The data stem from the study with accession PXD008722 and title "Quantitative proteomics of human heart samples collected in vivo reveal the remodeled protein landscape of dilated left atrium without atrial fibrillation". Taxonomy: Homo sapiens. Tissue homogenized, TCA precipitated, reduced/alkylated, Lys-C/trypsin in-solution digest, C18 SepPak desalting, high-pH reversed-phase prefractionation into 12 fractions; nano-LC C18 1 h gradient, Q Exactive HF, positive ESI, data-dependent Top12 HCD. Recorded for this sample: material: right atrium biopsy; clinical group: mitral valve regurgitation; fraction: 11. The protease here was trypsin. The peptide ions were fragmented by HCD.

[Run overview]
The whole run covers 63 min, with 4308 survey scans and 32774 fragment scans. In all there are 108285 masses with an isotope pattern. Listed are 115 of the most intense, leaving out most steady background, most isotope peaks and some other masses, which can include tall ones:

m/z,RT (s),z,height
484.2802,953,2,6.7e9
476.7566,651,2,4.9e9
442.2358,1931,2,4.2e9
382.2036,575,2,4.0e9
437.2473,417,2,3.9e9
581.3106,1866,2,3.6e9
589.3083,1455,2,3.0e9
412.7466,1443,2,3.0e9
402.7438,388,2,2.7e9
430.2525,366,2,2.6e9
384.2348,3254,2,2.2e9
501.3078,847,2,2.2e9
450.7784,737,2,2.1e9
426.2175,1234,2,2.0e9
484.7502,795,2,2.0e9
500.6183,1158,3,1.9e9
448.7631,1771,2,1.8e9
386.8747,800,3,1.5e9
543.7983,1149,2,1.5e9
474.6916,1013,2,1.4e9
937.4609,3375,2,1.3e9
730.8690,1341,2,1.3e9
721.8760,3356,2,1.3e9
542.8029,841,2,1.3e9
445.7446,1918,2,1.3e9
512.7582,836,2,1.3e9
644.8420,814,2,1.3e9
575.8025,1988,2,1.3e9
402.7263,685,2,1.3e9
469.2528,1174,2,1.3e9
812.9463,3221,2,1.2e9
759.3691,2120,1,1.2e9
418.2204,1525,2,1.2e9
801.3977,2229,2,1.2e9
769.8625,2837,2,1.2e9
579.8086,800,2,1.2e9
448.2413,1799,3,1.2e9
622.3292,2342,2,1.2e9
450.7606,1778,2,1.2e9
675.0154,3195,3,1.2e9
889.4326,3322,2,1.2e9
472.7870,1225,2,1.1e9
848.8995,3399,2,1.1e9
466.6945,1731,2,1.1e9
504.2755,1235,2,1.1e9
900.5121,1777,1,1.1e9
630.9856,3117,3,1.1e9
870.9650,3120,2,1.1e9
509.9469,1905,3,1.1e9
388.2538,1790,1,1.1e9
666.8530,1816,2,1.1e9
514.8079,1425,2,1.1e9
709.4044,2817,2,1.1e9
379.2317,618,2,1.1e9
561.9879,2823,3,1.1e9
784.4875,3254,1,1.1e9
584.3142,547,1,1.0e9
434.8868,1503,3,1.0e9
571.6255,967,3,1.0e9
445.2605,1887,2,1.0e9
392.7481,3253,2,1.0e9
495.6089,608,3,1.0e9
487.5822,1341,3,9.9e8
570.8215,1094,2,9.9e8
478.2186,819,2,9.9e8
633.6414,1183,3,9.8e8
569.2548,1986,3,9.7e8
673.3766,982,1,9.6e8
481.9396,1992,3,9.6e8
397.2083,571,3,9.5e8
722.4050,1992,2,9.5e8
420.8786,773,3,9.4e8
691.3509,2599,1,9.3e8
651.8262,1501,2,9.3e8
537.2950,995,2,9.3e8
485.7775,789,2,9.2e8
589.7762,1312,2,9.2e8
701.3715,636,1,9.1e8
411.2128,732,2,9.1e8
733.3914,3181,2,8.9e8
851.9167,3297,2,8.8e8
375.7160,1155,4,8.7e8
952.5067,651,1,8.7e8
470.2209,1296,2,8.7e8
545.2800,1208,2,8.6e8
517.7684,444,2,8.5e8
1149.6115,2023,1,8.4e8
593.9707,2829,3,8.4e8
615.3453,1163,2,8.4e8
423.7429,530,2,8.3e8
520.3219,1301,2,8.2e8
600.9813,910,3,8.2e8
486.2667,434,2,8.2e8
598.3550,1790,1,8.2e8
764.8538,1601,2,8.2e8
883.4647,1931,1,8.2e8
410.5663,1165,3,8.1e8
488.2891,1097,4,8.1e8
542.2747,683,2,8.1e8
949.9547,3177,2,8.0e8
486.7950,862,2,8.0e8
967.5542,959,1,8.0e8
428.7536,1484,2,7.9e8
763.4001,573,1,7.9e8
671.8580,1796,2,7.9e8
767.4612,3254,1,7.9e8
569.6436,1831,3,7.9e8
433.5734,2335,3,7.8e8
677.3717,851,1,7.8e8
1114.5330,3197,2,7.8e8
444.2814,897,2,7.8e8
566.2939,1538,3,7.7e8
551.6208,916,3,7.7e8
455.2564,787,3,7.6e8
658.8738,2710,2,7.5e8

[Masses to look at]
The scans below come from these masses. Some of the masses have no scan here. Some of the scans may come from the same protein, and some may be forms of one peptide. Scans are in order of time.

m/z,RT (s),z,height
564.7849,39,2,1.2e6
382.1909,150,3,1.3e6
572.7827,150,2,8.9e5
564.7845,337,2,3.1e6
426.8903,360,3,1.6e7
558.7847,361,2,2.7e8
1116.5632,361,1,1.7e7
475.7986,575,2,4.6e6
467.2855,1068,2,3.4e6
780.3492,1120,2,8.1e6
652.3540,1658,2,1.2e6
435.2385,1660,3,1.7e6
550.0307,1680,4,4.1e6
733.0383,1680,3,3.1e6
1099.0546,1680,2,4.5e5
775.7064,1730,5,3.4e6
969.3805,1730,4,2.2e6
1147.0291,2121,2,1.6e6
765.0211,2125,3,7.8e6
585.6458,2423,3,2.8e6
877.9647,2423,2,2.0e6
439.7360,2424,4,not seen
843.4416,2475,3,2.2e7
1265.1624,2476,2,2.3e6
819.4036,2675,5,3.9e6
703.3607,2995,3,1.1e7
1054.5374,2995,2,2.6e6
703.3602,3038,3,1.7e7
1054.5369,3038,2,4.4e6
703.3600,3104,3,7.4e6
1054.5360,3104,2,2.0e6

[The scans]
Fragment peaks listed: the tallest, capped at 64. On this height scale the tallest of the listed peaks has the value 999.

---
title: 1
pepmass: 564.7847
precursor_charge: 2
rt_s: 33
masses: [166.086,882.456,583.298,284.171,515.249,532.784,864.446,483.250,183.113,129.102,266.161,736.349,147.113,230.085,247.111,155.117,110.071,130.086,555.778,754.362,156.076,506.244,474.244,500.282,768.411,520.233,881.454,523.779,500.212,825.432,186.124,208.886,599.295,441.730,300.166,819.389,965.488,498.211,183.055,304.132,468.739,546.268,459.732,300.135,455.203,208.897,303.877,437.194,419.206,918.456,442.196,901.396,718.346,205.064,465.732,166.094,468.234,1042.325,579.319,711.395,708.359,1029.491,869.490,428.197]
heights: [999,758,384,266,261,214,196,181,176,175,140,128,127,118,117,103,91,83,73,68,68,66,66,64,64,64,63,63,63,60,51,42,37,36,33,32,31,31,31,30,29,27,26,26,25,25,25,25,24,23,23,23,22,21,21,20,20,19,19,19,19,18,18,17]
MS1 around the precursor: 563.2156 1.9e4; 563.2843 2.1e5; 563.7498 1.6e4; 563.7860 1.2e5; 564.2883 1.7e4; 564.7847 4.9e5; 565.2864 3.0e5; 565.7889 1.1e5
Peak annotations: y1 +K (147.11) | y2 +H (284.17) | y4 +PW[Oxidation] (583.30) | y5 +K (711.40) | y6 +G (768.41) | y7 +G (825.43) | y8 +G (882.46) | y8^2+ (441.73) | y9 +M[Oxidation] (1029.49) | y9^2+ (515.25) | b2 +VM[Oxidation] (247.11) | b3 +G (304.13) | b6 +GGK (546.27) | y1-H2O (129.10) | y1-NH3 (130.09) | y2-H2O (266.16) | y3-H2O (468.23) | y9-CH4SO (965.49) | y9-CH4SO^2+ (483.25) | b2-CH4SO (183.11) | b9-CH4SO (918.46) | prec-CH4SO^2+ (532.78) | prec-H2O^2+ (555.78) | GGGK internal (300.17) | PW[Oxidation]H internal (437.19) | imm H (110.07)
Putative peptide: VM[Oxidation]GGGKPW[Oxidation]HK
Confidence in the match: likely
Close rivals: none found

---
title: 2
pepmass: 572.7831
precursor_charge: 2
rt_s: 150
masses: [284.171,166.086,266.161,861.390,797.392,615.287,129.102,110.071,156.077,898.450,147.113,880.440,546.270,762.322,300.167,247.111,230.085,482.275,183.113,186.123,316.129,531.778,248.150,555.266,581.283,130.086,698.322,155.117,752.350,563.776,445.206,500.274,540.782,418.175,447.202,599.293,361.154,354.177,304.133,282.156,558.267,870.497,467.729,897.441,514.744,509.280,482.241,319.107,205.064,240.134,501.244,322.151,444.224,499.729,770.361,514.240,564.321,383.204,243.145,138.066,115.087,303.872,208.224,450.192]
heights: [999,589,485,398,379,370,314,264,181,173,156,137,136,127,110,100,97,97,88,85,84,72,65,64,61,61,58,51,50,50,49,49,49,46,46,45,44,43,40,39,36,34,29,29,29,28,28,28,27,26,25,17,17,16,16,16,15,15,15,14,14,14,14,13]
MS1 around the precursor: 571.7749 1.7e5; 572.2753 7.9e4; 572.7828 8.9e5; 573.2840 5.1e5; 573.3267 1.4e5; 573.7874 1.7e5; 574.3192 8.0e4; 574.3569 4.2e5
Peak annotations: y1 +K (147.11) | y2 +H (284.17) | y4 +PW[Dioxidation] (599.29) | y8 (898.45) | b2 +VM[Oxidation] (247.11) | b3 +G (304.13) | b4 +G (361.15) | b5 +G (418.18) | b6 +K (546.27) | b8 +PW[Dioxidation] (861.39) | b9^2+ +H (499.73) | y1-H2O (129.10) | y1-NH3 (130.09) | y2-H2O (266.16) | y4-H2O (581.28) | b2-CH4SO (183.11) | b3-CH4SO (240.13) | b5-CH4SO (354.18) | b6-CH4SO (482.28) | b8-CH4SO (797.39) | prec-CH4SO^2+ (540.78) | prec-H2O^2+ (563.78) | GGK internal (243.15) | GGGK internal (300.17) | M[Oxidation]GGG internal (319.11) | KPW[Dioxidation] internal (444.22) | GKPW[Dioxidation] internal (501.24) | imm H (110.07)
Putative peptide: VM[Oxidation]GGGKPW[Dioxidation]HK
Confidence in the match: very likely
Close rivals: none found

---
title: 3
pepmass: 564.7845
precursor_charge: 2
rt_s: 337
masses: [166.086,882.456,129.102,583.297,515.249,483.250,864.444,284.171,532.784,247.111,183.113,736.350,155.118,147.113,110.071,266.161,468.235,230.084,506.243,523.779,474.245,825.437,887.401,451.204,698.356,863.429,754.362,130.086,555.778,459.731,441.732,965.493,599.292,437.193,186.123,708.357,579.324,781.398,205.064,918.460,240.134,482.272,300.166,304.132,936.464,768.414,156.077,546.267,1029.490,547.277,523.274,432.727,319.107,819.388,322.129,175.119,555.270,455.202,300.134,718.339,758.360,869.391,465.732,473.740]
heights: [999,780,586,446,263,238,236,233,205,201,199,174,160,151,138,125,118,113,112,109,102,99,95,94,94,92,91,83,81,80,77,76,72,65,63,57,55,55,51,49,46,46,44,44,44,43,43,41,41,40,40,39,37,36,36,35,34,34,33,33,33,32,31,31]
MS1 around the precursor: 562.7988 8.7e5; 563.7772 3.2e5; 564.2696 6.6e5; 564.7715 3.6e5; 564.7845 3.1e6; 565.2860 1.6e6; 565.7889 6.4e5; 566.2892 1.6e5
Relative to scan 2, the neutral mass is about 16.00 Da lighter. Recurring here: that scan's b2, b3, b6, y1 and y2. Shifted by that mass: that scan's y4 to 583.30, y8 to 882.46.
Peak annotations: y1 +K (147.11) | y2 +H (284.17) | y4 +PW[Oxidation] (583.30) | y6 +GK (768.41) | y7 +G (825.44) | y8 +G (882.46) | y8^2+ (441.73) | y9 +M[Oxidation] (1029.49) | y9^2+ (515.25) | b2 +VM[Oxidation] (247.11) | b3 +G (304.13) | b6 +GGK (546.27) | y1-H2O (129.10) | y1-NH3 (130.09) | y2-H2O (266.16) | y3-H2O (468.24) | y9-CH4SO (965.49) | y9-CH4SO^2+ (483.25) | b2-CH4SO (183.11) | b3-CH4SO (240.13) | b6-CH4SO (482.27) | b7-CH4SO (579.32) | b8-CH4SO (781.40) | b9-CH4SO (918.46) | prec-CH4SO^2+ (532.78) | prec-H2O^2+ (555.78) | GGGK internal (300.17) | M[Oxidation]GGG internal (319.11) | PW[Oxidation]H internal (437.19) | imm H (110.07)
Putative peptide: VM[Oxidation]GGGKPW[Oxidation]HK
Confidence in the match: likely
Close rivals: none found

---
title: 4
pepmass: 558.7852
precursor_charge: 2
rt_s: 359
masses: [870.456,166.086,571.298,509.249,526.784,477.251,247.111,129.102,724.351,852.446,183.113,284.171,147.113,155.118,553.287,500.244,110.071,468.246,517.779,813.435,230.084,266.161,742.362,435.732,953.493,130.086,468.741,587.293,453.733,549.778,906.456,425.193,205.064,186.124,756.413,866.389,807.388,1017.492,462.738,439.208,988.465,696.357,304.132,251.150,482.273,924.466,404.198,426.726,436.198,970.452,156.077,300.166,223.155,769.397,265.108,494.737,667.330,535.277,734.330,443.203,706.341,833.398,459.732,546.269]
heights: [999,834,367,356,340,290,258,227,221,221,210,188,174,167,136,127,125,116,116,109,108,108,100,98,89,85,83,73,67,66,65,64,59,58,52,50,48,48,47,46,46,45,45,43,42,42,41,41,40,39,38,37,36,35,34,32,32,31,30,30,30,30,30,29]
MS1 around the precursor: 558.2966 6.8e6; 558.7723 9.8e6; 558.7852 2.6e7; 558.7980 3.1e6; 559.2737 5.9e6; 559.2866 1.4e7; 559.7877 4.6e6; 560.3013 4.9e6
Compared with scan 2, this peptide measures about 28.00 Da lighter. The peaks in common include scan 2's b2, b3, b6, y1 and y2. Moved by the same mass: scan 2's b8 to 833.40, y4 to 571.30, y8 to 870.46.
Peak annotations: y1 +K (147.11) | y2 +H (284.17) | y4 +PW[Trp->Kynurenin] (571.30) | y6 +GK (756.41) | y7 +G (813.44) | y8 +G (870.46) | y8^2+ (435.73) | y9 +M[Oxidation] (1017.49) | y9^2+ (509.25) | b2 +VM[Oxidation] (247.11) | b3 +G (304.13) | b6 +GGK (546.27) | b8 +PW[Trp->Kynurenin] (833.40) | b9 +H (970.45) | y1-H2O (129.10) | y1-NH3 (130.09) | y2-H2O (266.16) | y4-H2O (553.29) | y9-CH4SO (953.49) | y9-CH4SO^2+ (477.25) | b2-CH4SO (183.11) | b6-CH4SO (482.27) | b8-CH4SO (769.40) | b9-CH4SO (906.46) | prec-CH4SO^2+ (526.78) | prec-H2O^2+ (549.78) | GGGK internal (300.17) | PW[Trp->Kynurenin]H internal (425.19) | imm H (110.07)
Putative peptide: VM[Oxidation]GGGKPW[Trp->Kynurenin]HK
Confidence in the match: very likely
Close rivals: none found

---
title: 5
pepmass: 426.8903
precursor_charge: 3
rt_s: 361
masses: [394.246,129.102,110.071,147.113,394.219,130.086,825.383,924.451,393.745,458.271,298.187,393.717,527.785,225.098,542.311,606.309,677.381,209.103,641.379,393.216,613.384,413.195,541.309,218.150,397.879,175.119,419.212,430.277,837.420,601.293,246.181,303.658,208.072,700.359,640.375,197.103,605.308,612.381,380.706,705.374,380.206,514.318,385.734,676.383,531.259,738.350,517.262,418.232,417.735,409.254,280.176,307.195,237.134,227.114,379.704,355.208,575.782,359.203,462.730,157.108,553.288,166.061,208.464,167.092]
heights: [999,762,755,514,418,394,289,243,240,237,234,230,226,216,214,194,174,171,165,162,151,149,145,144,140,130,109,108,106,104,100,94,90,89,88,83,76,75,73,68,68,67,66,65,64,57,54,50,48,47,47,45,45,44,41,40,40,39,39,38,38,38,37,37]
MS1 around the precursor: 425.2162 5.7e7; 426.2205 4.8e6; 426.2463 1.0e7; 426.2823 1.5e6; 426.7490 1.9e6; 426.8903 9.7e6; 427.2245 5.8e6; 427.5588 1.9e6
Peak annotations: y1 +K (147.11) | y2 +A (218.15) | y3 +H (355.21) | y9^2+ (527.79) | y10^3+ +H (397.88) | b2 +SH (225.10) | b7 (825.38) | b7^2+ (413.20) | b8 +V (924.45) | b8^2+ (462.73) | b9^2+ +H (531.26) | y1-H2O (129.10) | y1-NH3 (130.09) | a2 (197.10) | imm H (110.07)
Putative peptide: SHIRTDDVHAK
Confidence in the match: near certain
Close rivals: none found
Likely also present: RTTVM[Oxidation]VK, charge 2, m/z 425.74; its peaks: y2 (246.18) | b3 (359.20) | y3 (393.22) | b4 (458.27) | b5 (605.31)

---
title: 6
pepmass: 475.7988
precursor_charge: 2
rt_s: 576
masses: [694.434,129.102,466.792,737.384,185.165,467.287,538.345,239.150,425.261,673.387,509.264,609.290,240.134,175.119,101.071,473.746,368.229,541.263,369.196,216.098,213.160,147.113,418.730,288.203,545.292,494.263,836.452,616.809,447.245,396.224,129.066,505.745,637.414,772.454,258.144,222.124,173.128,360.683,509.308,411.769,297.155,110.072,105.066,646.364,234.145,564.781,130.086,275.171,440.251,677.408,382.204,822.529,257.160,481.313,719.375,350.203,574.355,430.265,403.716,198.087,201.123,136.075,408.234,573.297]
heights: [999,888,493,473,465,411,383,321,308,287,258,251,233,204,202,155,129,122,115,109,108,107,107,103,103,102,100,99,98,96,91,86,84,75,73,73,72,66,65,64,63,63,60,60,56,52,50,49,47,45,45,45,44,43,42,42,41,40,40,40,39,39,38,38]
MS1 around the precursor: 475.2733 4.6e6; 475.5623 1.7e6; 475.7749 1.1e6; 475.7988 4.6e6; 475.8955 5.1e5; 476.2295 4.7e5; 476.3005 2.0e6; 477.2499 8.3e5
Peak annotations: y1 +R (175.12) | y2 +I (288.20) | y3 +H (425.26) | y4 +I (538.35) | y5 +V (637.41) | y6 +G (694.43) | y7 +K (822.53) | y7^2+ (411.77) | b2 +QK (257.16) | y3-NH3 (408.23) | y6-NH3 (677.41) | b2-H2O (239.15) | b2-NH3 (240.13) | b3-NH3 (297.16) | b4-NH3 (396.22) | b5-NH3 (509.31) | b6-NH3 (646.36) | a1 (101.07) | prec-H2O^2+ (466.79) | prec-NH3^2+ (467.29) | imm H (110.07)
Putative peptide: QKGVIHIR
Confidence in the match: near certain
Close rivals: none found
Likely also present: IVKDLM[Oxidation]SK, charge 2, m/z 475.27; its peaks: y1 (147.11) | b2 (213.16) | y2 (234.15) | y4 (494.26) | y5 (609.29) | y6 (737.38) | y7 (836.45)

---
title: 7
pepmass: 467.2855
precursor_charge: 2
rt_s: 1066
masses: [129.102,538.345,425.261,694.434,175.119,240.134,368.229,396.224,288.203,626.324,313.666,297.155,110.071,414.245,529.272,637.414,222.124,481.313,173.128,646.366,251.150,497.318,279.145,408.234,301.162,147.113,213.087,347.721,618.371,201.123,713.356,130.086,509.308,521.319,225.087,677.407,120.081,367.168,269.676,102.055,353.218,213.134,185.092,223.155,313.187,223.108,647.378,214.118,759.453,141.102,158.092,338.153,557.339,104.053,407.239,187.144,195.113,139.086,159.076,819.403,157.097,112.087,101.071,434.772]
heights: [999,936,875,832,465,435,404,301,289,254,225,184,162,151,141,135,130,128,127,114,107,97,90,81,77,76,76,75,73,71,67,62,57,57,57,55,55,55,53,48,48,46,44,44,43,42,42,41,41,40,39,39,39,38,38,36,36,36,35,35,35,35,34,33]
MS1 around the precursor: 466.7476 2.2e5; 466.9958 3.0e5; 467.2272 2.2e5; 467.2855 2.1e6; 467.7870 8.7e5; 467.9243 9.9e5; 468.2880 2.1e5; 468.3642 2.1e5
Compared with scan 6, the neutral mass is about 17.03 Da lighter. Recurring here: scan 6's y1, y2, y3, y4, y5 and y6. Moved by the same mass: scan 6's b2 to 240.13.
Peak annotations: y1 +R (175.12) | y2 +I (288.20) | y3 +H (425.26) | y4 +I (538.35) | y4^2+ (269.68) | y5 +V (637.41) | y6 +G (694.43) | y6^2+ (347.72) | b2 +[Gln->pyro-Glu]-QK (240.13) | b3 +G (297.16) | b4 +V (396.22) | b5 +I (509.31) | b6 +H (646.37) | b7 +I (759.45) | y1-NH3 (158.09) | y3-NH3 (408.23) | y4-NH3 (521.32) | y6-NH3 (677.41) | b2-H2O (222.12) | b2-NH3 (223.11) | b3-H2O (279.15) | a4 (368.23) | a5 (481.31) | a6 (618.37) | GV-CO internal (129.10) | GV internal (157.10) | IH-CO internal (223.16) | IH internal (251.15) | GVIH internal (407.24) | imm Q (101.07) | imm H (110.07) | imm R-NH3 (112.09)
Putative peptide: [Gln->pyro-Glu]-QKGVIHIR
Confidence in the match: near certain
Close rivals: none found

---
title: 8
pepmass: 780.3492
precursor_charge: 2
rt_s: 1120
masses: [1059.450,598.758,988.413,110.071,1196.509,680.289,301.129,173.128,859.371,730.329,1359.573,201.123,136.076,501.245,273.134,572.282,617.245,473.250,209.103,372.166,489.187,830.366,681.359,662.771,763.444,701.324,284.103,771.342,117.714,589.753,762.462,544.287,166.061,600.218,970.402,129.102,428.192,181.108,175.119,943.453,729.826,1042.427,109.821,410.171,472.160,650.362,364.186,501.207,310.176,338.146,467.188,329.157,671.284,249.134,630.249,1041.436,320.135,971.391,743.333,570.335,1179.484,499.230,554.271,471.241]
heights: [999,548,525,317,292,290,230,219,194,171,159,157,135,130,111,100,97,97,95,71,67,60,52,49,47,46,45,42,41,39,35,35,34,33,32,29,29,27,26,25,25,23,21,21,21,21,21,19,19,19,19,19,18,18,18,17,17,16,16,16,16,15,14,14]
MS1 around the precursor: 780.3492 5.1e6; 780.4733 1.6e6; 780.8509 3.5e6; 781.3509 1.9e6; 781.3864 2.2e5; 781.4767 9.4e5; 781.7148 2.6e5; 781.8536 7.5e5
Peak annotations: y1 +R (175.12) | y3 +N[Ammonia-loss]G (329.16) | y4 +C[Carbamidomethyl] (489.19) | y5 +Q (617.25) | y6 +I (730.33) | y7 +E (859.37) | y8 +E (988.41) | y9 +A (1059.45) | y10 +H (1196.51) | y10^2+ (598.76) | y11 +Y (1359.57) | y11^2+ (680.29) | y12^2+ +V (729.83) | b2 +TV (201.12) | b3 +Y (364.19) | b4 +H (501.25) | b5 +A (572.28) | b6 +E (701.32) | b7 +E (830.37) | b8 +I (943.45) | y4-NH3 (472.16) | y5-NH3 (600.22) | y8-H2O (970.40) | y8-NH3 (971.39) | y9-H2O (1041.44) | y9-NH3 (1042.43) | y10-NH3 (1179.48) | y10-H2O^2+ (589.75) | y11-H2O^2+ (671.28) | b5-H2O (554.27) | a2 (173.13) | a4 (473.25) | a5 (544.29) | prec-H2O^2+ (771.34) | HA-CO internal (181.11) | HA internal (209.10) | YH-CO internal (273.13) | YH internal (301.13) | HAE-H2O internal (320.14) | HAE internal (338.15) | YHA internal (372.17) | HAEE internal (467.19) | YHAE internal (501.21) | imm H (110.07) | imm Y (136.08)
Putative peptide: TVYHAEEIQC[Carbamidomethyl]N[Ammonia-loss]GR
Confidence in the match: likely
Close rivals: none found

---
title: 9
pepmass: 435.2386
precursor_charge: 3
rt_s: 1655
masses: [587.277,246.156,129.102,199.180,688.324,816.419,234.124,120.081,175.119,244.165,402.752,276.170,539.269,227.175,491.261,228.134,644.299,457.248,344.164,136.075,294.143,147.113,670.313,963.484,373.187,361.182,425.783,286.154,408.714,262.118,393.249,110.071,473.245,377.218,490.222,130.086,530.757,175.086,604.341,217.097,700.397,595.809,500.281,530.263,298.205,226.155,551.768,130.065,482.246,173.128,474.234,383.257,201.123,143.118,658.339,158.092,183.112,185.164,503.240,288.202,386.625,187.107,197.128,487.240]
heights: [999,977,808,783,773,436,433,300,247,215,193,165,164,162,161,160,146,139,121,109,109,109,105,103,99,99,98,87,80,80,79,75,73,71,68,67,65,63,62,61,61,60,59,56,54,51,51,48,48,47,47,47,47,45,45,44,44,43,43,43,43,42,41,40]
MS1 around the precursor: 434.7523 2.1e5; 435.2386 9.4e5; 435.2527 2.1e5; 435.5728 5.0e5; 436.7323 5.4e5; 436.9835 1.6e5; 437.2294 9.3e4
Peak annotations: y1 +R (175.12) | y2 +A (246.16) | y3 +D (361.18) | y4 +E (490.22) | y5 +P (587.28) | y5^2+ (294.14) | y6 +T (688.32) | y7 +K (816.42) | y7^2+ (408.71) | y8 +F (963.48) | y8^2+ (482.25) | y9^2+ +N (539.27) | y10^2+ +I (595.81) | b2 +II (227.18) | y1-NH3 (158.09) | y6-H2O (670.31) | y8-H2O^2+ (473.25) | y9-H2O^2+ (530.26) | y9-NH3^2+ (530.76) | b6-NH3 (700.40) | a2 (199.18) | IN internal (228.13) | NF-CO internal (234.12) | NF internal (262.12) | FK internal (276.17) | FKT internal (377.22) | NFKT internal (491.26) | imm F (120.08)
Putative peptide: IINFKTPEDAR
Confidence in the match: near certain
Close rivals: none found

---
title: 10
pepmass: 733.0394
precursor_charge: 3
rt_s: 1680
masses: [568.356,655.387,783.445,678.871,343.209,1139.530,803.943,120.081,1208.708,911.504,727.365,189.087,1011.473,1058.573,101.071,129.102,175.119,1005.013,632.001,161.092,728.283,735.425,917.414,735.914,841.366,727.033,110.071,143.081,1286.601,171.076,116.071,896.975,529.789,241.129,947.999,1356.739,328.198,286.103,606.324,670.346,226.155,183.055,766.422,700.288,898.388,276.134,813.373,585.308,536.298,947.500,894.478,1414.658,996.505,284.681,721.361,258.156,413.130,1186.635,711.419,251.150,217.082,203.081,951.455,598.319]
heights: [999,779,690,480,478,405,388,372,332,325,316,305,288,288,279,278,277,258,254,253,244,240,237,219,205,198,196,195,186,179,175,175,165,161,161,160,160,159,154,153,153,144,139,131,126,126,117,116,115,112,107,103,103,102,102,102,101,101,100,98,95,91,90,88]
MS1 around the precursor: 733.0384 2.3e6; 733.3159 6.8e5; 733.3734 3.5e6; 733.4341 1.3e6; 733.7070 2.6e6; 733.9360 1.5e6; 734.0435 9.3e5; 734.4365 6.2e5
Peak annotations: y1 +R (175.12) | y3 +PA (343.21) | y5 +PK (568.36) | y5^2+ (284.68) | y6 +S (655.39) | y6^2+ (328.20) | y7 +Q (783.45) | y8 +Q (911.50) | y9 +F (1058.57) | y9^2+ (529.79) | y10 +Q (1186.64) | y12 +GL (1356.74) | y12^2+ (678.87) | y14^2+ +HL (803.94) | y16^2+ +GE (896.98) | y17^2+ +T (947.50) | y17^3+ (632.00) | y18^2+ +D (1005.01) | y18^3+ (670.35) | b2 +ST (189.09) | b7 (728.28) | b8 +L (841.37) | b9 +G (898.39) | b10 +L (1011.47) | b11 +Q (1139.53) | b12 +F (1286.60) | b13 +Q (1414.66) | y7-NH3 (766.42) | y8-NH3 (894.48) | y10-NH3^2+ (585.31) | y18-NH3^2+ (996.51) | b2-H2O (171.08) | b3-H2O (286.10) | a2 (161.09) | a7 (700.29) | a8 (813.37) | prec-H2O^3+ (727.03) | prec-NH3^3+ (727.37) | TD internal (217.08) | PK internal (226.16) | HL internal (251.15) | QF internal (276.13) | imm Q (101.07) | imm H (110.07) | imm F (120.08) | y17^2+ M+1 (948.00)
Putative peptide: STDTGEHLGLQFQQSPKPAR
Confidence in the match: near certain
Close rivals: none found

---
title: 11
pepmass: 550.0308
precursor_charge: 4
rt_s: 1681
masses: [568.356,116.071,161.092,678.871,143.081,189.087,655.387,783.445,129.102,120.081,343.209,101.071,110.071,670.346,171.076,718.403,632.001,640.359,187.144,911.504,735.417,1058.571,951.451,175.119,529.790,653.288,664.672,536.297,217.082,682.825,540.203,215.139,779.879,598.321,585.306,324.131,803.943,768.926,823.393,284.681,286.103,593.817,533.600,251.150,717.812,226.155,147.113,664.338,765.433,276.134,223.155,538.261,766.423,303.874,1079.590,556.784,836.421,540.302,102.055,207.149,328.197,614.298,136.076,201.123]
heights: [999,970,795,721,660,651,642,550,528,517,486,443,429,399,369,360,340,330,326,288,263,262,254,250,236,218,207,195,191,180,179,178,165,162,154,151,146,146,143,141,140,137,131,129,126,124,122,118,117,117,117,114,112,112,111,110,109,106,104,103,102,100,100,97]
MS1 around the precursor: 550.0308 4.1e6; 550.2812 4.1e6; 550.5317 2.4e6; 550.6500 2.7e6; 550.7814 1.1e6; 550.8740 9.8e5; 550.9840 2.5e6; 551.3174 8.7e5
Same neutral mass as scan 10, at another charge and at about the same time. Shared peaks include scan 10's y7, y8, y9, y9^2+, y12^2+, y14^2+, y17^3+ and y18^3+.
Peak annotations: y1 +R (175.12) | y3 +PA (343.21) | y5 +PK (568.36) | y5^2+ (284.68) | y6 +S (655.39) | y6^2+ (328.20) | y7 +Q (783.45) | y8 +Q (911.50) | y9 +F (1058.57) | y9^2+ (529.79) | y10^2+ +Q (593.82) | y12^2+ +GL (678.87) | y13^2+ +L (735.42) | y14^2+ +H (803.94) | y14^3+ (536.30) | y16^3+ +GE (598.32) | y17^3+ +T (632.00) | y18^3+ +D (670.35) | b2 +ST (189.09) | y7-H2O (765.43) | y7-NH3 (766.42) | y10-NH3^2+ (585.31) | b2-H2O (171.08) | b3-H2O (286.10) | a2 (161.09) | TD internal (217.08) | HL-CO internal (223.16) | PK internal (226.16) | HL internal (251.15) | QF internal (276.13) | GEH internal (324.13) | imm Q (101.07) | imm E (102.06) | imm H (110.07) | imm F (120.08)
Putative peptide: STDTGEHLGLQFQQSPKPAR
Confidence in the match: near certain
Close rivals: none found

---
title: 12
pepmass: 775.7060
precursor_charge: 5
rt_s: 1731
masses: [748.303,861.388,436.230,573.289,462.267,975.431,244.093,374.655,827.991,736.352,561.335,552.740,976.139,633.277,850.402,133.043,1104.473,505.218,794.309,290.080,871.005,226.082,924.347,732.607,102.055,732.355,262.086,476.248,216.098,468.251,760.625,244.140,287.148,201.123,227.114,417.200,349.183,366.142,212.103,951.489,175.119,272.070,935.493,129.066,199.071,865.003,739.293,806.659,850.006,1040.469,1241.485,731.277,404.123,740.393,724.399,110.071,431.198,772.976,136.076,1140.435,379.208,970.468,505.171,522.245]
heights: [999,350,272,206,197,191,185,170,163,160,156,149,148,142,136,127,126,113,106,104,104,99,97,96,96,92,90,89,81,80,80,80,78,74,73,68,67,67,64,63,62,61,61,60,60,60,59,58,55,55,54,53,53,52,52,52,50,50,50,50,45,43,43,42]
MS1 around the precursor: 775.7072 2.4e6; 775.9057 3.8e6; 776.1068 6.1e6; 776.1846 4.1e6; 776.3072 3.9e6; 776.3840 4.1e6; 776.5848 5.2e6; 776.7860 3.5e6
Peak annotations: y1 +R (175.12) | y3 +GF (379.21) | y4 +G (436.23) | y5 +H (573.29) | y5^2+ (287.15) | y6 +Y (736.35) | y7 +N (850.40) | y8 +W[Trp->Kynurenin] (1040.47) | y17^2+ (1140.44) | y17^3+ (760.63) | y18^3+ +T (794.31) | y19^2+ +T (1241.49) | y19^3+ (827.99) | y20^3+ +E (871.01) | y21^3+ +C[Carbamidomethyl] (924.35) | b2 +SR (244.14) | b4 +TC[Carbamidomethyl] (505.22) | b5 +Q (633.28) | b6 +D (748.30) | b6^2+ (374.66) | b7 +I (861.39) | b7^2+ (431.20) | b8 +N (975.43) | b9 +E (1104.47) | b9^2+ (552.74) | b2-NH3 (227.11) | b6-NH3 (731.28) | b6-NH3^2+ (366.14) | b12-NH3^2+ (739.29) | TN internal (216.10) | QD internal (244.09) | TC[Carbamidomethyl] internal (262.09) | EC[Carbamidomethyl]-H2O internal (272.07) | EC[Carbamidomethyl] internal (290.08) | C[Carbamidomethyl]QD internal (404.12) | TC[Carbamidomethyl]QD internal (505.17) | imm E (102.06) | imm H (110.07) | imm C(cam) (133.04) | imm Y (136.08)
Putative peptide: SRTC[Carbamidomethyl]QDINEC[Carbamidomethyl]ETTNEC[Carbamidomethyl]REDEM[Oxidation]C[Carbamidomethyl]W[Trp->Kynurenin]NYHGGFR
Confidence in the match: very likely
Close rivals: none found

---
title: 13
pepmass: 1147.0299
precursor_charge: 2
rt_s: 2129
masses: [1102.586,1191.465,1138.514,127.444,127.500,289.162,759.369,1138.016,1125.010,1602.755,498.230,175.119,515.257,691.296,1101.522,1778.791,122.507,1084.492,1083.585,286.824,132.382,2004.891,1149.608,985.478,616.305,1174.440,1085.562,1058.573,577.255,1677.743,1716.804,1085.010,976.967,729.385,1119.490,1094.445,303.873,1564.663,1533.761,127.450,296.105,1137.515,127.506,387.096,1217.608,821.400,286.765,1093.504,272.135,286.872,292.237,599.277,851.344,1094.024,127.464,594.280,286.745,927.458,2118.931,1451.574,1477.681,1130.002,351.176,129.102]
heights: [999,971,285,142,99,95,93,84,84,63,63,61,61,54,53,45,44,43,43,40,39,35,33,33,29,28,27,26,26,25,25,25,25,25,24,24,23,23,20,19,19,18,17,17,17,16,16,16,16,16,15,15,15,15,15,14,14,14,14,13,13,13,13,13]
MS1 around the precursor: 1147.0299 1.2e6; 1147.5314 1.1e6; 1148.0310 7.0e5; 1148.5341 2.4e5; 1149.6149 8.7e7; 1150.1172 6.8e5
Peak annotations: y1 +R (175.12) | y2 +N (289.16) | y4 +PE (515.26) | y5 +T (616.31) | y6 +L (729.39) | y9 +PYI (1102.59) | y10 +D (1217.61) | y13 +PC[Carbamidomethyl]Q (1602.76) | y14 +N (1716.80) | y16^2+ +PR (985.48) | b4 (577.26) | b5 +N (691.30) | b9 (1191.47) | b11 +PY (1451.57) | b12 +I (1564.66) | b13 +L (1677.74) | b14 +T (1778.79) | b16 +PE (2004.89) | b17 +N (2118.93) | y2-NH3 (272.14) | y4-NH3 (498.23) | y5-NH3 (599.28) | y9-NH3 (1085.56) | y16-NH3^2+ (976.97) | b9-NH3 (1174.44) | a2 (296.11) | prec-H2O^2+ (1138.02) | prec-NH3^2+ (1138.51)
Putative peptide: C[Carbamidomethyl]YPRNPC[Carbamidomethyl]QDPYILTPENR
Confidence in the match: near certain
Close rivals: none found

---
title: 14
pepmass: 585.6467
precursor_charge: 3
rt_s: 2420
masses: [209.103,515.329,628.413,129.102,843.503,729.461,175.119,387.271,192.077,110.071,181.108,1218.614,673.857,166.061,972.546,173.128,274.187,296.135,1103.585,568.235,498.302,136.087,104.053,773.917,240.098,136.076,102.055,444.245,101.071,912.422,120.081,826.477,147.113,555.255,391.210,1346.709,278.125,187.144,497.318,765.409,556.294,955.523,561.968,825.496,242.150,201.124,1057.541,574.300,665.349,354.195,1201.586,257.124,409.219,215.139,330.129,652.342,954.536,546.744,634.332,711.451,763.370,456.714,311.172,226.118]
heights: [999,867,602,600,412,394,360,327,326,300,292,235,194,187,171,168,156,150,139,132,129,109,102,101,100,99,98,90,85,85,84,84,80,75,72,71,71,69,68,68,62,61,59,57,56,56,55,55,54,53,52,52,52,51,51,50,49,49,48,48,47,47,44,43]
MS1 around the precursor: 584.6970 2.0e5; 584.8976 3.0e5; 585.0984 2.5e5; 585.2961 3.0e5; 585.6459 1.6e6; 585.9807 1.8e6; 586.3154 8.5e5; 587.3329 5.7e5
Peak annotations: y1 +R (175.12) | y2 +V (274.19) | y3 +L (387.27) | y4 +Q (515.33) | y5 +L (628.41) | y6 +T (729.46) | y7 +N (843.50) | y8 +E (972.55) | y9 +M (1103.59) | y10 +D (1218.61) | y11 +K (1346.71) | y11^2+ (673.86) | y13^2+ +SI (773.92) | y14^3+ +H (561.97) | b2 +AH (209.10) | b3 +S (296.14) | b4 +I (409.22) | b6 +KD (652.34) | b8 +ME (912.42) | b8^2+ (456.71) | y4-H2O (497.32) | y4-NH3 (498.30) | y6-H2O (711.45) | y7-H2O (825.50) | y7-NH3 (826.48) | y8-H2O (954.54) | y8-NH3 (955.52) | y10-NH3 (1201.59) | y11-NH3^2+ (665.35) | y13-NH3^2+ (765.41) | b3-H2O (278.13) | b4-H2O (391.21) | b6-H2O (634.33) | b10-H2O^2+ (555.26) | a2 (181.11) | SI-CO internal (173.13) | TL-CO internal (187.14) | SI internal (201.12) | TL internal (215.14) | LQ internal (242.15) | SIKD internal (444.25) | imm Q (101.07) | imm E (102.06) | imm M (104.05) | imm H (110.07)
Putative peptide: AHSIKDMENTLQLVR
Confidence in the match: near certain
Close rivals: none found

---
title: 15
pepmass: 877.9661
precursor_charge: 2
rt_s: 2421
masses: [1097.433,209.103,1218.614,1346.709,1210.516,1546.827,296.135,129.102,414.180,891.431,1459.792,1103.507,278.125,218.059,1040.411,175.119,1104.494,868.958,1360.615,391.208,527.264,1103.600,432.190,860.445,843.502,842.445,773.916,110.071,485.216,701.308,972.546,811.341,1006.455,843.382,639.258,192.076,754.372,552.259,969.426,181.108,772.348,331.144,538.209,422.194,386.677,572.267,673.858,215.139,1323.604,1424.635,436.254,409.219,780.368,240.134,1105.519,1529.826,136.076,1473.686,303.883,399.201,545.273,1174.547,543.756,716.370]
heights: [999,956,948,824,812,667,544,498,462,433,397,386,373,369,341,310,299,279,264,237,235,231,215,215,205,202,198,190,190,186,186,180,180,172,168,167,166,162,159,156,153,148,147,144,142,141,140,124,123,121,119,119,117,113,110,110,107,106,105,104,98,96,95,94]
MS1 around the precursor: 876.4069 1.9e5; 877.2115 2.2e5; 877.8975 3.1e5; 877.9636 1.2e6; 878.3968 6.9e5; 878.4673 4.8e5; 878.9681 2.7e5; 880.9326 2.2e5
Same neutral mass as scan 14, at another charge and at about the same time. The peaks in common include scan 14's b4, y1, y7, y8, y10, y11, y11^2+ and y13^2+.
Peak annotations: y1 +R (175.12) | y7 (843.50) | y8 +E (972.55) | y10 +DM (1218.61) | y11 +K (1346.71) | y11^2+ (673.86) | y12 +I (1459.79) | y13 +S (1546.83) | y13^2+ (773.92) | y14^2+ +H (842.45) | b2 +AH (209.10) | b3 +S (296.14) | b4 +I (409.22) | b3-H2O (278.13) | b4-H2O (391.21) | a2 (181.11) | prec-H2O^2+ (868.96) | TL internal (215.14) | imm H (110.07)
Putative peptide: AHSIKDMENTLQLVR
Confidence in the match: near certain
Close rivals: none found
Likely also present: GC[Carbamidomethyl]ITIIGGGDTATC[Carbamidomethyl]C[Carbamidomethyl]AK, charge 2, m/z 877.90; its peaks: b2 (218.06) | b3 (331.14) | b4 (432.19) | y4 (538.21) | b5 (545.27) | y5 (639.26) | y7 (811.34) | y10 (1040.41) | y11 (1097.43) | y12 (1210.52) | y13 (1323.60)

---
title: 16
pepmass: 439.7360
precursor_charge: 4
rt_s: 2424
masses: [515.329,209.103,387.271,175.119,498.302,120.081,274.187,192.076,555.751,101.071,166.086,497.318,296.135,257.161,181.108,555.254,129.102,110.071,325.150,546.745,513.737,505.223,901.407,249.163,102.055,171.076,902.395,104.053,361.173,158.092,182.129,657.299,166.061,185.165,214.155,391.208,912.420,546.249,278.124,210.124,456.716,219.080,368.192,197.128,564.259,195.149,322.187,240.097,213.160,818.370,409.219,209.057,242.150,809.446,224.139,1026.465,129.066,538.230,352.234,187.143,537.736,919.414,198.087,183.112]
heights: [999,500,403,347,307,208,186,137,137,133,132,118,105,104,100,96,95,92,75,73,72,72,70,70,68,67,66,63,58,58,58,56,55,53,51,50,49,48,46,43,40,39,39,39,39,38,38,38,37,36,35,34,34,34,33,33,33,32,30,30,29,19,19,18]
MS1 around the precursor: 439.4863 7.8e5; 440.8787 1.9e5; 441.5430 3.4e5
Peak annotations: y1 +R (175.12) | y2 +V (274.19) | y3 +L (387.27) | y4 +Q (515.33) | b2 +AH (209.10) | b3 +S (296.14) | b4 +I (409.22) | b8 (912.42) | b8^2+ (456.72) | b9 +N (1026.47) | b9^2+ (513.74) | b10^2+ +T (564.26) | y1-NH3 (158.09) | y2-NH3 (257.16) | y4-H2O (497.32) | y4-NH3 (498.30) | b3-H2O (278.12) | b4-H2O (391.21) | b9-NH3^2+ (505.22) | b10-H2O^2+ (555.25) | b10-NH3^2+ (555.75) | a2 (181.11) | LV-CO internal (185.17) | LV internal (213.16) | LQ-CO internal (214.16) | LQ internal (242.15) | imm Q (101.07) | imm E (102.06) | imm M (104.05) | imm H (110.07)
Putative peptide: AHSIKDMENTLQLVR at M+1
Confidence in the match: near certain
Close rivals: none found

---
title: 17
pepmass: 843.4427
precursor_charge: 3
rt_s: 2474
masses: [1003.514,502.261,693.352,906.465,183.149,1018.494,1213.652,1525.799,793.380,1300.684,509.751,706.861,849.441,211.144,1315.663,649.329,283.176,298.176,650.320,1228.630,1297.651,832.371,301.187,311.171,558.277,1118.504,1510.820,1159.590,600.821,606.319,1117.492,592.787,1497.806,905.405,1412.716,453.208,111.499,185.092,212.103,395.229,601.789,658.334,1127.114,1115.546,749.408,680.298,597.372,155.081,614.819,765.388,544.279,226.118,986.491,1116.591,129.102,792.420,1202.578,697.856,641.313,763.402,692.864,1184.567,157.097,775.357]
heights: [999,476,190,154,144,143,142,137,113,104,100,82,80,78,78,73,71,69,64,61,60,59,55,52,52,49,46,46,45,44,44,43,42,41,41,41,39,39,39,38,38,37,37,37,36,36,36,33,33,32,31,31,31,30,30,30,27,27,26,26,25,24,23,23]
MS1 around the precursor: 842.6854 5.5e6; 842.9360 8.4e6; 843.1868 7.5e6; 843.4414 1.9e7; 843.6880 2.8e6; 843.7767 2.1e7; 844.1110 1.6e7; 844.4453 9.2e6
Peak annotations: y6 (606.32) | y7 +S (693.35) | y8 +V (792.42) | y9 +G (849.44) | y10 +G (906.47) | y11 +P (1003.51) | y11^2+ (502.26) | y12 +I (1116.59) | y13 +P (1213.65) | y14 +S (1300.68) | y16 +PI (1510.82) | y24^2+ (1159.59) | b2 +LP (211.14) | b8 (793.38) | b10 +PQ (1018.49) | b10^2+ (509.75) | b11 +P (1115.55) | b11^2+ (558.28) | b12 +I (1228.63) | b12^2+ (614.82) | b13 +S (1315.66) | b13^2+ (658.33) | b14 +P (1412.72) | b14^2+ (706.86) | b15 +I (1525.80) | b15^2+ (763.40) | y11-NH3 (986.49) | b4-H2O (395.23) | b13-H2O (1297.65) | b13-H2O^2+ (649.33) | b14-H2O^2+ (697.86) | a2 (183.15) | a8 (765.39) | a15 (1497.81) | GV-CO internal (129.10) | PG internal (155.08) | GV internal (157.10) | SP internal (185.09) | PGG internal (212.10) | PQ internal (226.12) | PIS internal (298.18) | PGGV internal (311.17)
Putative peptide: LPTTDGAHPQPISPIPGGVSSSGLSR
Confidence in the match: near certain
Close rivals: none found

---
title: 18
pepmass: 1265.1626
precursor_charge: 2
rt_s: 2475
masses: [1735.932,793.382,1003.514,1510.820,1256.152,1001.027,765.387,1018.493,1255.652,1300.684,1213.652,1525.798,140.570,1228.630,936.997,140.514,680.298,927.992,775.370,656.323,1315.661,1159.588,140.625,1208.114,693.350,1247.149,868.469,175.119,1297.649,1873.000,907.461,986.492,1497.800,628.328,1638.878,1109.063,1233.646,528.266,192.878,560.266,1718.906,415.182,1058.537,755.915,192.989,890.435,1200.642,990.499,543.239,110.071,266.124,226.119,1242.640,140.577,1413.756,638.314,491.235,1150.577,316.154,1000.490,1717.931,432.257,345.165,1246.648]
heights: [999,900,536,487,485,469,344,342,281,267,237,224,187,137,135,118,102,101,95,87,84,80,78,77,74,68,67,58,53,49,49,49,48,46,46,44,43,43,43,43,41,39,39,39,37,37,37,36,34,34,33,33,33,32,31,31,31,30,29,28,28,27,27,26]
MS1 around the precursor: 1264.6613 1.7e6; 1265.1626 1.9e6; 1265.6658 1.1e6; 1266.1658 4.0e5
Peak annotations: y1 +R (175.12) | y4 +GLS (432.26) | y7 +SSS (693.35) | y11 (1003.51) | y13 +PI (1213.65) | y14 +S (1300.68) | y15 +I (1413.76) | y16 +P (1510.82) | y16^2+ (755.92) | y17 +Q (1638.88) | y18 +P (1735.93) | y18^2+ (868.47) | y19 +H (1873.00) | y19^2+ (937.00) | y21^2+ +GA (1001.03) | y22^2+ +D (1058.54) | y23^2+ +T (1109.06) | y24^2+ +T (1159.59) | y25^2+ +P (1208.11) | b5 (528.27) | b7 +GA (656.32) | b8 +H (793.38) | b9 +P (890.44) | b10 +Q (1018.49) | b12 +PI (1228.63) | b13 +S (1315.66) | b15 +PI (1525.80) | y11-NH3 (986.49) | y18-H2O (1717.93) | y19-H2O^2+ (927.99) | y24-H2O^2+ (1150.58) | b7-H2O (638.31) | b8-H2O (775.37) | b10-H2O (1000.49) | b13-H2O (1297.65) | a7 (628.33) | a8 (765.39) | a10 (990.50) | a12 (1200.64) | a15 (1497.80) | prec-H2O^2+ (1255.65) | prec-NH3^2+ (1256.15) | PQ internal (226.12) | GAH internal (266.12) | PTTD internal (415.18) | PTTDGA internal (543.24) | imm H (110.07)
Putative peptide: LPTTDGAHPQPISPIPGGVSSSGLSR at M+1
Confidence in the match: near certain
Close rivals: none found

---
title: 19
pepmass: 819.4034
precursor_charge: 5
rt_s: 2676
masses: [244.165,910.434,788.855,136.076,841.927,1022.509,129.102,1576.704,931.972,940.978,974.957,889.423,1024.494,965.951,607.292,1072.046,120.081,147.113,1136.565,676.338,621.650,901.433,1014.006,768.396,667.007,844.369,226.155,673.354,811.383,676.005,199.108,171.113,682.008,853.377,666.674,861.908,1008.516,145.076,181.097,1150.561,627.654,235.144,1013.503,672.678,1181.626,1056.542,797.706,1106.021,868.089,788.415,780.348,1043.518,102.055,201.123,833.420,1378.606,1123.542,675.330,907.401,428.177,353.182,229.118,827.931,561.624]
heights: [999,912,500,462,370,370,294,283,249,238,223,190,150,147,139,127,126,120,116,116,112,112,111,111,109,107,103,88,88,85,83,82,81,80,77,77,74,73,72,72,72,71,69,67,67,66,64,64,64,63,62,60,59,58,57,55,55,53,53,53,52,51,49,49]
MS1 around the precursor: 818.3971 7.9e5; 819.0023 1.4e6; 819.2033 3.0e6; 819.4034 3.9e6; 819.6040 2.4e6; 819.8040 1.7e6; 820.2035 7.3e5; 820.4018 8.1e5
Peak annotations: -
Putative peptide: no confident match

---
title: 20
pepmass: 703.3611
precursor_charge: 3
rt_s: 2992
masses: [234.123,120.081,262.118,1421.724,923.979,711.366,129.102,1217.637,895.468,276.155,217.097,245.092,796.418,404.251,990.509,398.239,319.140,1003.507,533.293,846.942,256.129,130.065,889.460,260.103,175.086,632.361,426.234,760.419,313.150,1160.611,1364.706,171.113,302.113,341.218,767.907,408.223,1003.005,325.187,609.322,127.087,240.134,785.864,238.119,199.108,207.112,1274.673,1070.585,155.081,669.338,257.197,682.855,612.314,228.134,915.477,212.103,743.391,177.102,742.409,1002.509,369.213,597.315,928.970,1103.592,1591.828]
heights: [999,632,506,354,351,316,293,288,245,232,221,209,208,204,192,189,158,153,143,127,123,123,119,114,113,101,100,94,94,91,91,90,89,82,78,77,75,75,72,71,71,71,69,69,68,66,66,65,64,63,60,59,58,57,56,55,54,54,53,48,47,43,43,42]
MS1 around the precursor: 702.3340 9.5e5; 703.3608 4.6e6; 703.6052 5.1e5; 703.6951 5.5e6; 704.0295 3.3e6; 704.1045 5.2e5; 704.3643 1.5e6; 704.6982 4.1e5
Peak annotations: y2 +KE (276.16) | y3 +K (404.25) | y4 +E (533.29) | y5 +V (632.36) | y6 +Q (760.42) | y7 +Q[Deamidated] (889.46) | y8 +T (990.51) | y9 +L (1103.59) | y10 +G (1160.61) | y11 +G (1217.64) | y11^2+ (609.32) | y12 +F (1364.71) | y12^2+ (682.86) | y13 +G (1421.72) | y13^2+ (711.37) | y14^2+ +I (767.91) | y15 +G (1591.83) | y15^2+ (796.42) | y16^2+ +T (846.94) | y17^2+ +P (895.47) | y17^3+ (597.32) | y18^2+ +G (923.98) | b2 +NF (262.12) | b3 +G (319.14) | y6-H2O (742.41) | y6-NH3 (743.39) | b2-NH3 (245.09) | b3-NH3 (302.11) | b7-H2O (669.34) | a2 (234.12) | GP-CO internal (127.09) | GP internal (155.08) | GI internal (171.11) | PT internal (199.11) | QV internal (228.13) | GPT-H2O internal (238.12) | GPT internal (256.13) | KK internal (257.20) | GPTG internal (313.15) | PTGI internal (369.21) | PTGIG internal (426.23) | imm F (120.08)
Putative peptide: NFGPTGIGFGGLTQ[Deamidated]QVEKKE
Confidence in the match: near certain
Close rivals: none found

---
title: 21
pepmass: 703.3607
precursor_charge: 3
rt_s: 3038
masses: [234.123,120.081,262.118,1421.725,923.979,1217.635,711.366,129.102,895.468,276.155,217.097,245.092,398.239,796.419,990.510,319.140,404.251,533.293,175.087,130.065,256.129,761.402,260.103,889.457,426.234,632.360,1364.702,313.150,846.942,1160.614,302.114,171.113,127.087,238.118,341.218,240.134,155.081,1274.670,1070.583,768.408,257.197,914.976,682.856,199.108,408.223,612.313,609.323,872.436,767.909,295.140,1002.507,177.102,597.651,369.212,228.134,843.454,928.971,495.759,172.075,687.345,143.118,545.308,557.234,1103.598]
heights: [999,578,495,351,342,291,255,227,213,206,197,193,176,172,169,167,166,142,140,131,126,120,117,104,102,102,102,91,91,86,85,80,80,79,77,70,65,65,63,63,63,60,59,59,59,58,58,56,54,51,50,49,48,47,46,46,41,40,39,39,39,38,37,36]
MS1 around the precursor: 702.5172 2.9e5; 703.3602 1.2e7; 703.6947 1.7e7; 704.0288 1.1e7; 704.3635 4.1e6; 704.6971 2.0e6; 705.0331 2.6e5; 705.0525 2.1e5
Same precursor as scan 20. A modification may sit on another residue here, which would move the fragments between the two sites. The peaks in common include scan 20's y12^2+, y13, y13^2+, y14^2+, y15^2+, y16^2+, y17^2+ and y18^2+.
Peak annotations: y2 +KE (276.16) | y3 +K (404.25) | y4 +E (533.29) | y5 +V (632.36) | y6 +Q[Deamidated] (761.40) | y7 +Q (889.46) | y8 +T (990.51) | y8^2+ (495.76) | y9 +L (1103.60) | y10 +G (1160.61) | y11 +G (1217.64) | y11^2+ (609.32) | y12 +F (1364.70) | y12^2+ (682.86) | y13 +G (1421.73) | y13^2+ (711.37) | y14^2+ +I (767.91) | y15^2+ +G (796.42) | y16^2+ +T (846.94) | y17^2+ +P (895.47) | y18^2+ +G (923.98) | b2 +NF (262.12) | b3 +G (319.14) | b7 (687.35) | y7-NH3 (872.44) | y18-H2O^2+ (914.98) | b2-NH3 (245.09) | b3-NH3 (302.11) | b6-NH3 (557.23) | a2 (234.12) | GP-CO internal (127.09) | GI-CO internal (143.12) | GP internal (155.08) | GI internal (171.11) | PT internal (199.11) | GIG internal (228.13) | GPT-H2O internal (238.12) | GPT internal (256.13) | KK internal (257.20) | GPTG internal (313.15) | PTGI internal (369.21) | PTGIG internal (426.23) | imm F (120.08) | y14^2+ M+1 (768.41)
Putative peptide: NFGPTGIGFGGLTQQ[Deamidated]VEKKE
Confidence in the match: near certain
Close rivals: none found

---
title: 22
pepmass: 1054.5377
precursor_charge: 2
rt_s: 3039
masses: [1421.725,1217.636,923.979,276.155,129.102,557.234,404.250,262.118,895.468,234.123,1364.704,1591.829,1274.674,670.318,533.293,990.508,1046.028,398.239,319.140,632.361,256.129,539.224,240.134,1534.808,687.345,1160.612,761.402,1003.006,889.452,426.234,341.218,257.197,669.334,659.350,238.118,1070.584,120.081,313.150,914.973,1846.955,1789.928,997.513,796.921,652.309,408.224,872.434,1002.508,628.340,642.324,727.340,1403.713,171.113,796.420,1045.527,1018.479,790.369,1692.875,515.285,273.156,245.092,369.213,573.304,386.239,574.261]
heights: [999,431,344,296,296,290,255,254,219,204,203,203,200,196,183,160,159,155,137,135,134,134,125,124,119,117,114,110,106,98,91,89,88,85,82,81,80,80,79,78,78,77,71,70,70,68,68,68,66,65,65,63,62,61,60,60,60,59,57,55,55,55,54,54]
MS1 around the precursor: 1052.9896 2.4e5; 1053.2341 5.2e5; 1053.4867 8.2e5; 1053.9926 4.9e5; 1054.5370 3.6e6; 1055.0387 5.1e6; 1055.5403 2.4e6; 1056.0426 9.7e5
Same neutral mass as scan 21, at another charge and at about the same time. The peaks in common include that scan's y8, y10, y11, y12, y13, y15^2+, y17^2+ and y18^2+.
Peak annotations: y2 +KE (276.16) | y3 +K (404.25) | y4 +E (533.29) | y5 +V (632.36) | y6 +Q[Deamidated] (761.40) | y7 +Q (889.45) | y8 +T (990.51) | y10 +GL (1160.61) | y11 +G (1217.64) | y12 +F (1364.70) | y13 +G (1421.73) | y14 +I (1534.81) | y15 +G (1591.83) | y15^2+ (796.42) | y16 +T (1692.88) | y17 +P (1789.93) | y17^2+ (895.47) | y18 +G (1846.96) | y18^2+ (923.98) | y19^2+ +F (997.51) | b2 +NF (262.12) | b3 +G (319.14) | b6 +PTG (574.26) | b7 +I (687.35) | y3-H2O (386.24) | y4-H2O (515.29) | y7-NH3 (872.43) | y13-H2O (1403.71) | y18-H2O^2+ (914.97) | b2-NH3 (245.09) | b6-NH3 (557.23) | b7-H2O (669.33) | b7-NH3 (670.32) | b8-NH3 (727.34) | a2 (234.12) | a7 (659.35) | prec-H2O^2+ (1045.53) | prec-NH3^2+ (1046.03) | GI internal (171.11) | GPT-H2O internal (238.12) | GPT internal (256.13) | KK internal (257.20) | GPTG internal (313.15) | PTGI internal (369.21) | PTGIG internal (426.23) | PTGIGF internal (573.30) | imm F (120.08) | y15^2+ M+1 (796.92)
Putative peptide: NFGPTGIGFGGLTQQ[Deamidated]VEKKE
Confidence in the match: near certain
Close rivals: none found

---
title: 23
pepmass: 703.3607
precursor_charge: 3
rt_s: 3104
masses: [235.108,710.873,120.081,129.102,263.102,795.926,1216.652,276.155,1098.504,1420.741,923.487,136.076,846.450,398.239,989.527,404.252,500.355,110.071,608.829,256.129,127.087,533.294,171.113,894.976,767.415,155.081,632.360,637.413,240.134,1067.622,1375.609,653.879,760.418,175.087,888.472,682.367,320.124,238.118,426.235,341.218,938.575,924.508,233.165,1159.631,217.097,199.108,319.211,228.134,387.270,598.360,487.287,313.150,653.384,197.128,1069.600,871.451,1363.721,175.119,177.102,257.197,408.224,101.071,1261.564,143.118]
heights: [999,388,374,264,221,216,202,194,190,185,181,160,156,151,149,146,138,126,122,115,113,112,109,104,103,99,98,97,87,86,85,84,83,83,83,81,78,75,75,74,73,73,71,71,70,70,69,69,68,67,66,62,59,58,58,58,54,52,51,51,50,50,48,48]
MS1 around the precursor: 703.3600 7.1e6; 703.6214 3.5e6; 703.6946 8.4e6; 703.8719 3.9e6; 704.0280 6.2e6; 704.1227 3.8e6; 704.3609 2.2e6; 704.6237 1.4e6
The same precursor as scan 21. A modification may sit on another residue here, which would move the fragments between the two sites. Shared peaks include that scan's y2, y3, y4 and y5.
Peak annotations: y2 +KE (276.16) | y3 +K (404.25) | y4 +E (533.29) | y5 +V (632.36) | y6 +Q (760.42) | y7 +Q (888.47) | y8 +T (989.53) | y10 +GL (1159.63) | y11 +G (1216.65) | y11^2+ (608.83) | y12 +F (1363.72) | y12^2+ (682.37) | y13 +G (1420.74) | y13^2+ (710.87) | y14^2+ +I (767.42) | y15^2+ +G (795.93) | y16^2+ +T (846.45) | y17^2+ +P (894.98) | y18^2+ +G (923.49) | b2 +N[Deamidated]F (263.10) | b3 +G (320.12) | y7-NH3 (871.45) | a2 (235.11) | GP-CO internal (127.09) | GI-CO internal (143.12) | GP internal (155.08) | GI internal (171.11) | PT internal (199.11) | QV internal (228.13) | GPT-H2O internal (238.12) | GPT internal (256.13) | KK internal (257.20) | GPTG internal (313.15) | PTGIG internal (426.24) | imm Q (101.07) | imm F (120.08)
Putative peptide: N[Deamidated]FGPTGIGFGGLTQQVEKKE
Confidence in the match: very likely
Close rivals: none found

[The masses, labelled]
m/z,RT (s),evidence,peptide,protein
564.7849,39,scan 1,VM[Oxidation]GGGKPW[Oxidation]HK (uncertain),"CSRP3, if the peptide is right"
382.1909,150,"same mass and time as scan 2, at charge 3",VM[Oxidation]GGGKPW[Dioxidation]HK,CSRP3
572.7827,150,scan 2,VM[Oxidation]GGGKPW[Dioxidation]HK,CSRP3
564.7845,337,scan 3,VM[Oxidation]GGGKPW[Oxidation]HK (uncertain),"CSRP3, if the peptide is right"
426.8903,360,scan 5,SHIRTDDVHAK,DDX1
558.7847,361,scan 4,VM[Oxidation]GGGKPW[Trp->Kynurenin]HK,CSRP3
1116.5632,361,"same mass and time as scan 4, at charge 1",VM[Oxidation]GGGKPW[Trp->Kynurenin]HK,CSRP3
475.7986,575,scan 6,QKGVIHIR,MRPS11
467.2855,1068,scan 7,[Gln->pyro-Glu]-QKGVIHIR,MRPS11
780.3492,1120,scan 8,TVYHAEEIQC[Carbamidomethyl]N[Ammonia-loss]GR (uncertain),"CSRP3, if the peptide is right"
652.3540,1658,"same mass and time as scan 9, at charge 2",IINFKTPEDAR,VPS13A
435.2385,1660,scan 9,IINFKTPEDAR,VPS13A
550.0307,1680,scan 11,STDTGEHLGLQFQQSPKPAR,CSRP3
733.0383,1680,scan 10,STDTGEHLGLQFQQSPKPAR,CSRP3
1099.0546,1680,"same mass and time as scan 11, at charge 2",STDTGEHLGLQFQQSPKPAR,CSRP3
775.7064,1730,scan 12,SRTC[Carbamidomethyl]QDINEC[Carbamidomethyl]ETTNEC[Carbamidomethyl]REDEM[Oxidation]C[Carbamidomethyl]W[Trp->Kynurenin]NYHGGFR,EFEMP1
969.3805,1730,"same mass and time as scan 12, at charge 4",SRTC[Carbamidomethyl]QDINEC[Carbamidomethyl]ETTNEC[Carbamidomethyl]REDEM[Oxidation]C[Carbamidomethyl]W[Trp->Kynurenin]NYHGGFR,EFEMP1
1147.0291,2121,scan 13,C[Carbamidomethyl]YPRNPC[Carbamidomethyl]QDPYILTPENR,EFEMP1
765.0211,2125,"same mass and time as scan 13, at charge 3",C[Carbamidomethyl]YPRNPC[Carbamidomethyl]QDPYILTPENR,EFEMP1
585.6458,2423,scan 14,AHSIKDMENTLQLVR,NAXD
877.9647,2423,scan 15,AHSIKDMENTLQLVR,NAXD
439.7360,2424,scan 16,AHSIKDMENTLQLVR at M+1,NAXD
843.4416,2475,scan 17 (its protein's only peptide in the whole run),LPTTDGAHPQPISPIPGGVSSSGLSR,ESAM (rests on one peptide)
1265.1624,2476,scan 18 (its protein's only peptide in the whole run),LPTTDGAHPQPISPIPGGVSSSGLSR at M+1,ESAM (rests on one peptide)
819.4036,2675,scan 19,unknown,-
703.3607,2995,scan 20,NFGPTGIGFGGLTQ[Deamidated]QVEKKE,CSRP3
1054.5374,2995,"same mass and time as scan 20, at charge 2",NFGPTGIGFGGLTQ[Deamidated]QVEKKE,CSRP3
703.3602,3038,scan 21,NFGPTGIGFGGLTQQ[Deamidated]VEKKE,CSRP3
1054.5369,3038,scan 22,NFGPTGIGFGGLTQQ[Deamidated]VEKKE,CSRP3
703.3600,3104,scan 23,N[Deamidated]FGPTGIGFGGLTQQVEKKE,CSRP3
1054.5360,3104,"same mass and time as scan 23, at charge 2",N[Deamidated]FGPTGIGFGGLTQQVEKKE,CSRP3

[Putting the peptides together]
- Scans 2, 4, 10, 11, 20, 21, 22 and 23: 3 peptides of Cysteine and glycine-rich protein 3 (CSRP3, P50461). These scans cover residues 81-100, 133-142 and 175-194 of its 194 residues. Scans 1, 3 and 8 may belong here too.
- Scans 12 and 13: 2 peptides of EGF-containing fibulin-like extracellular matrix protein 1 (EFEMP1, Q12805). These scans cover residues 329-376 of its 493 residues.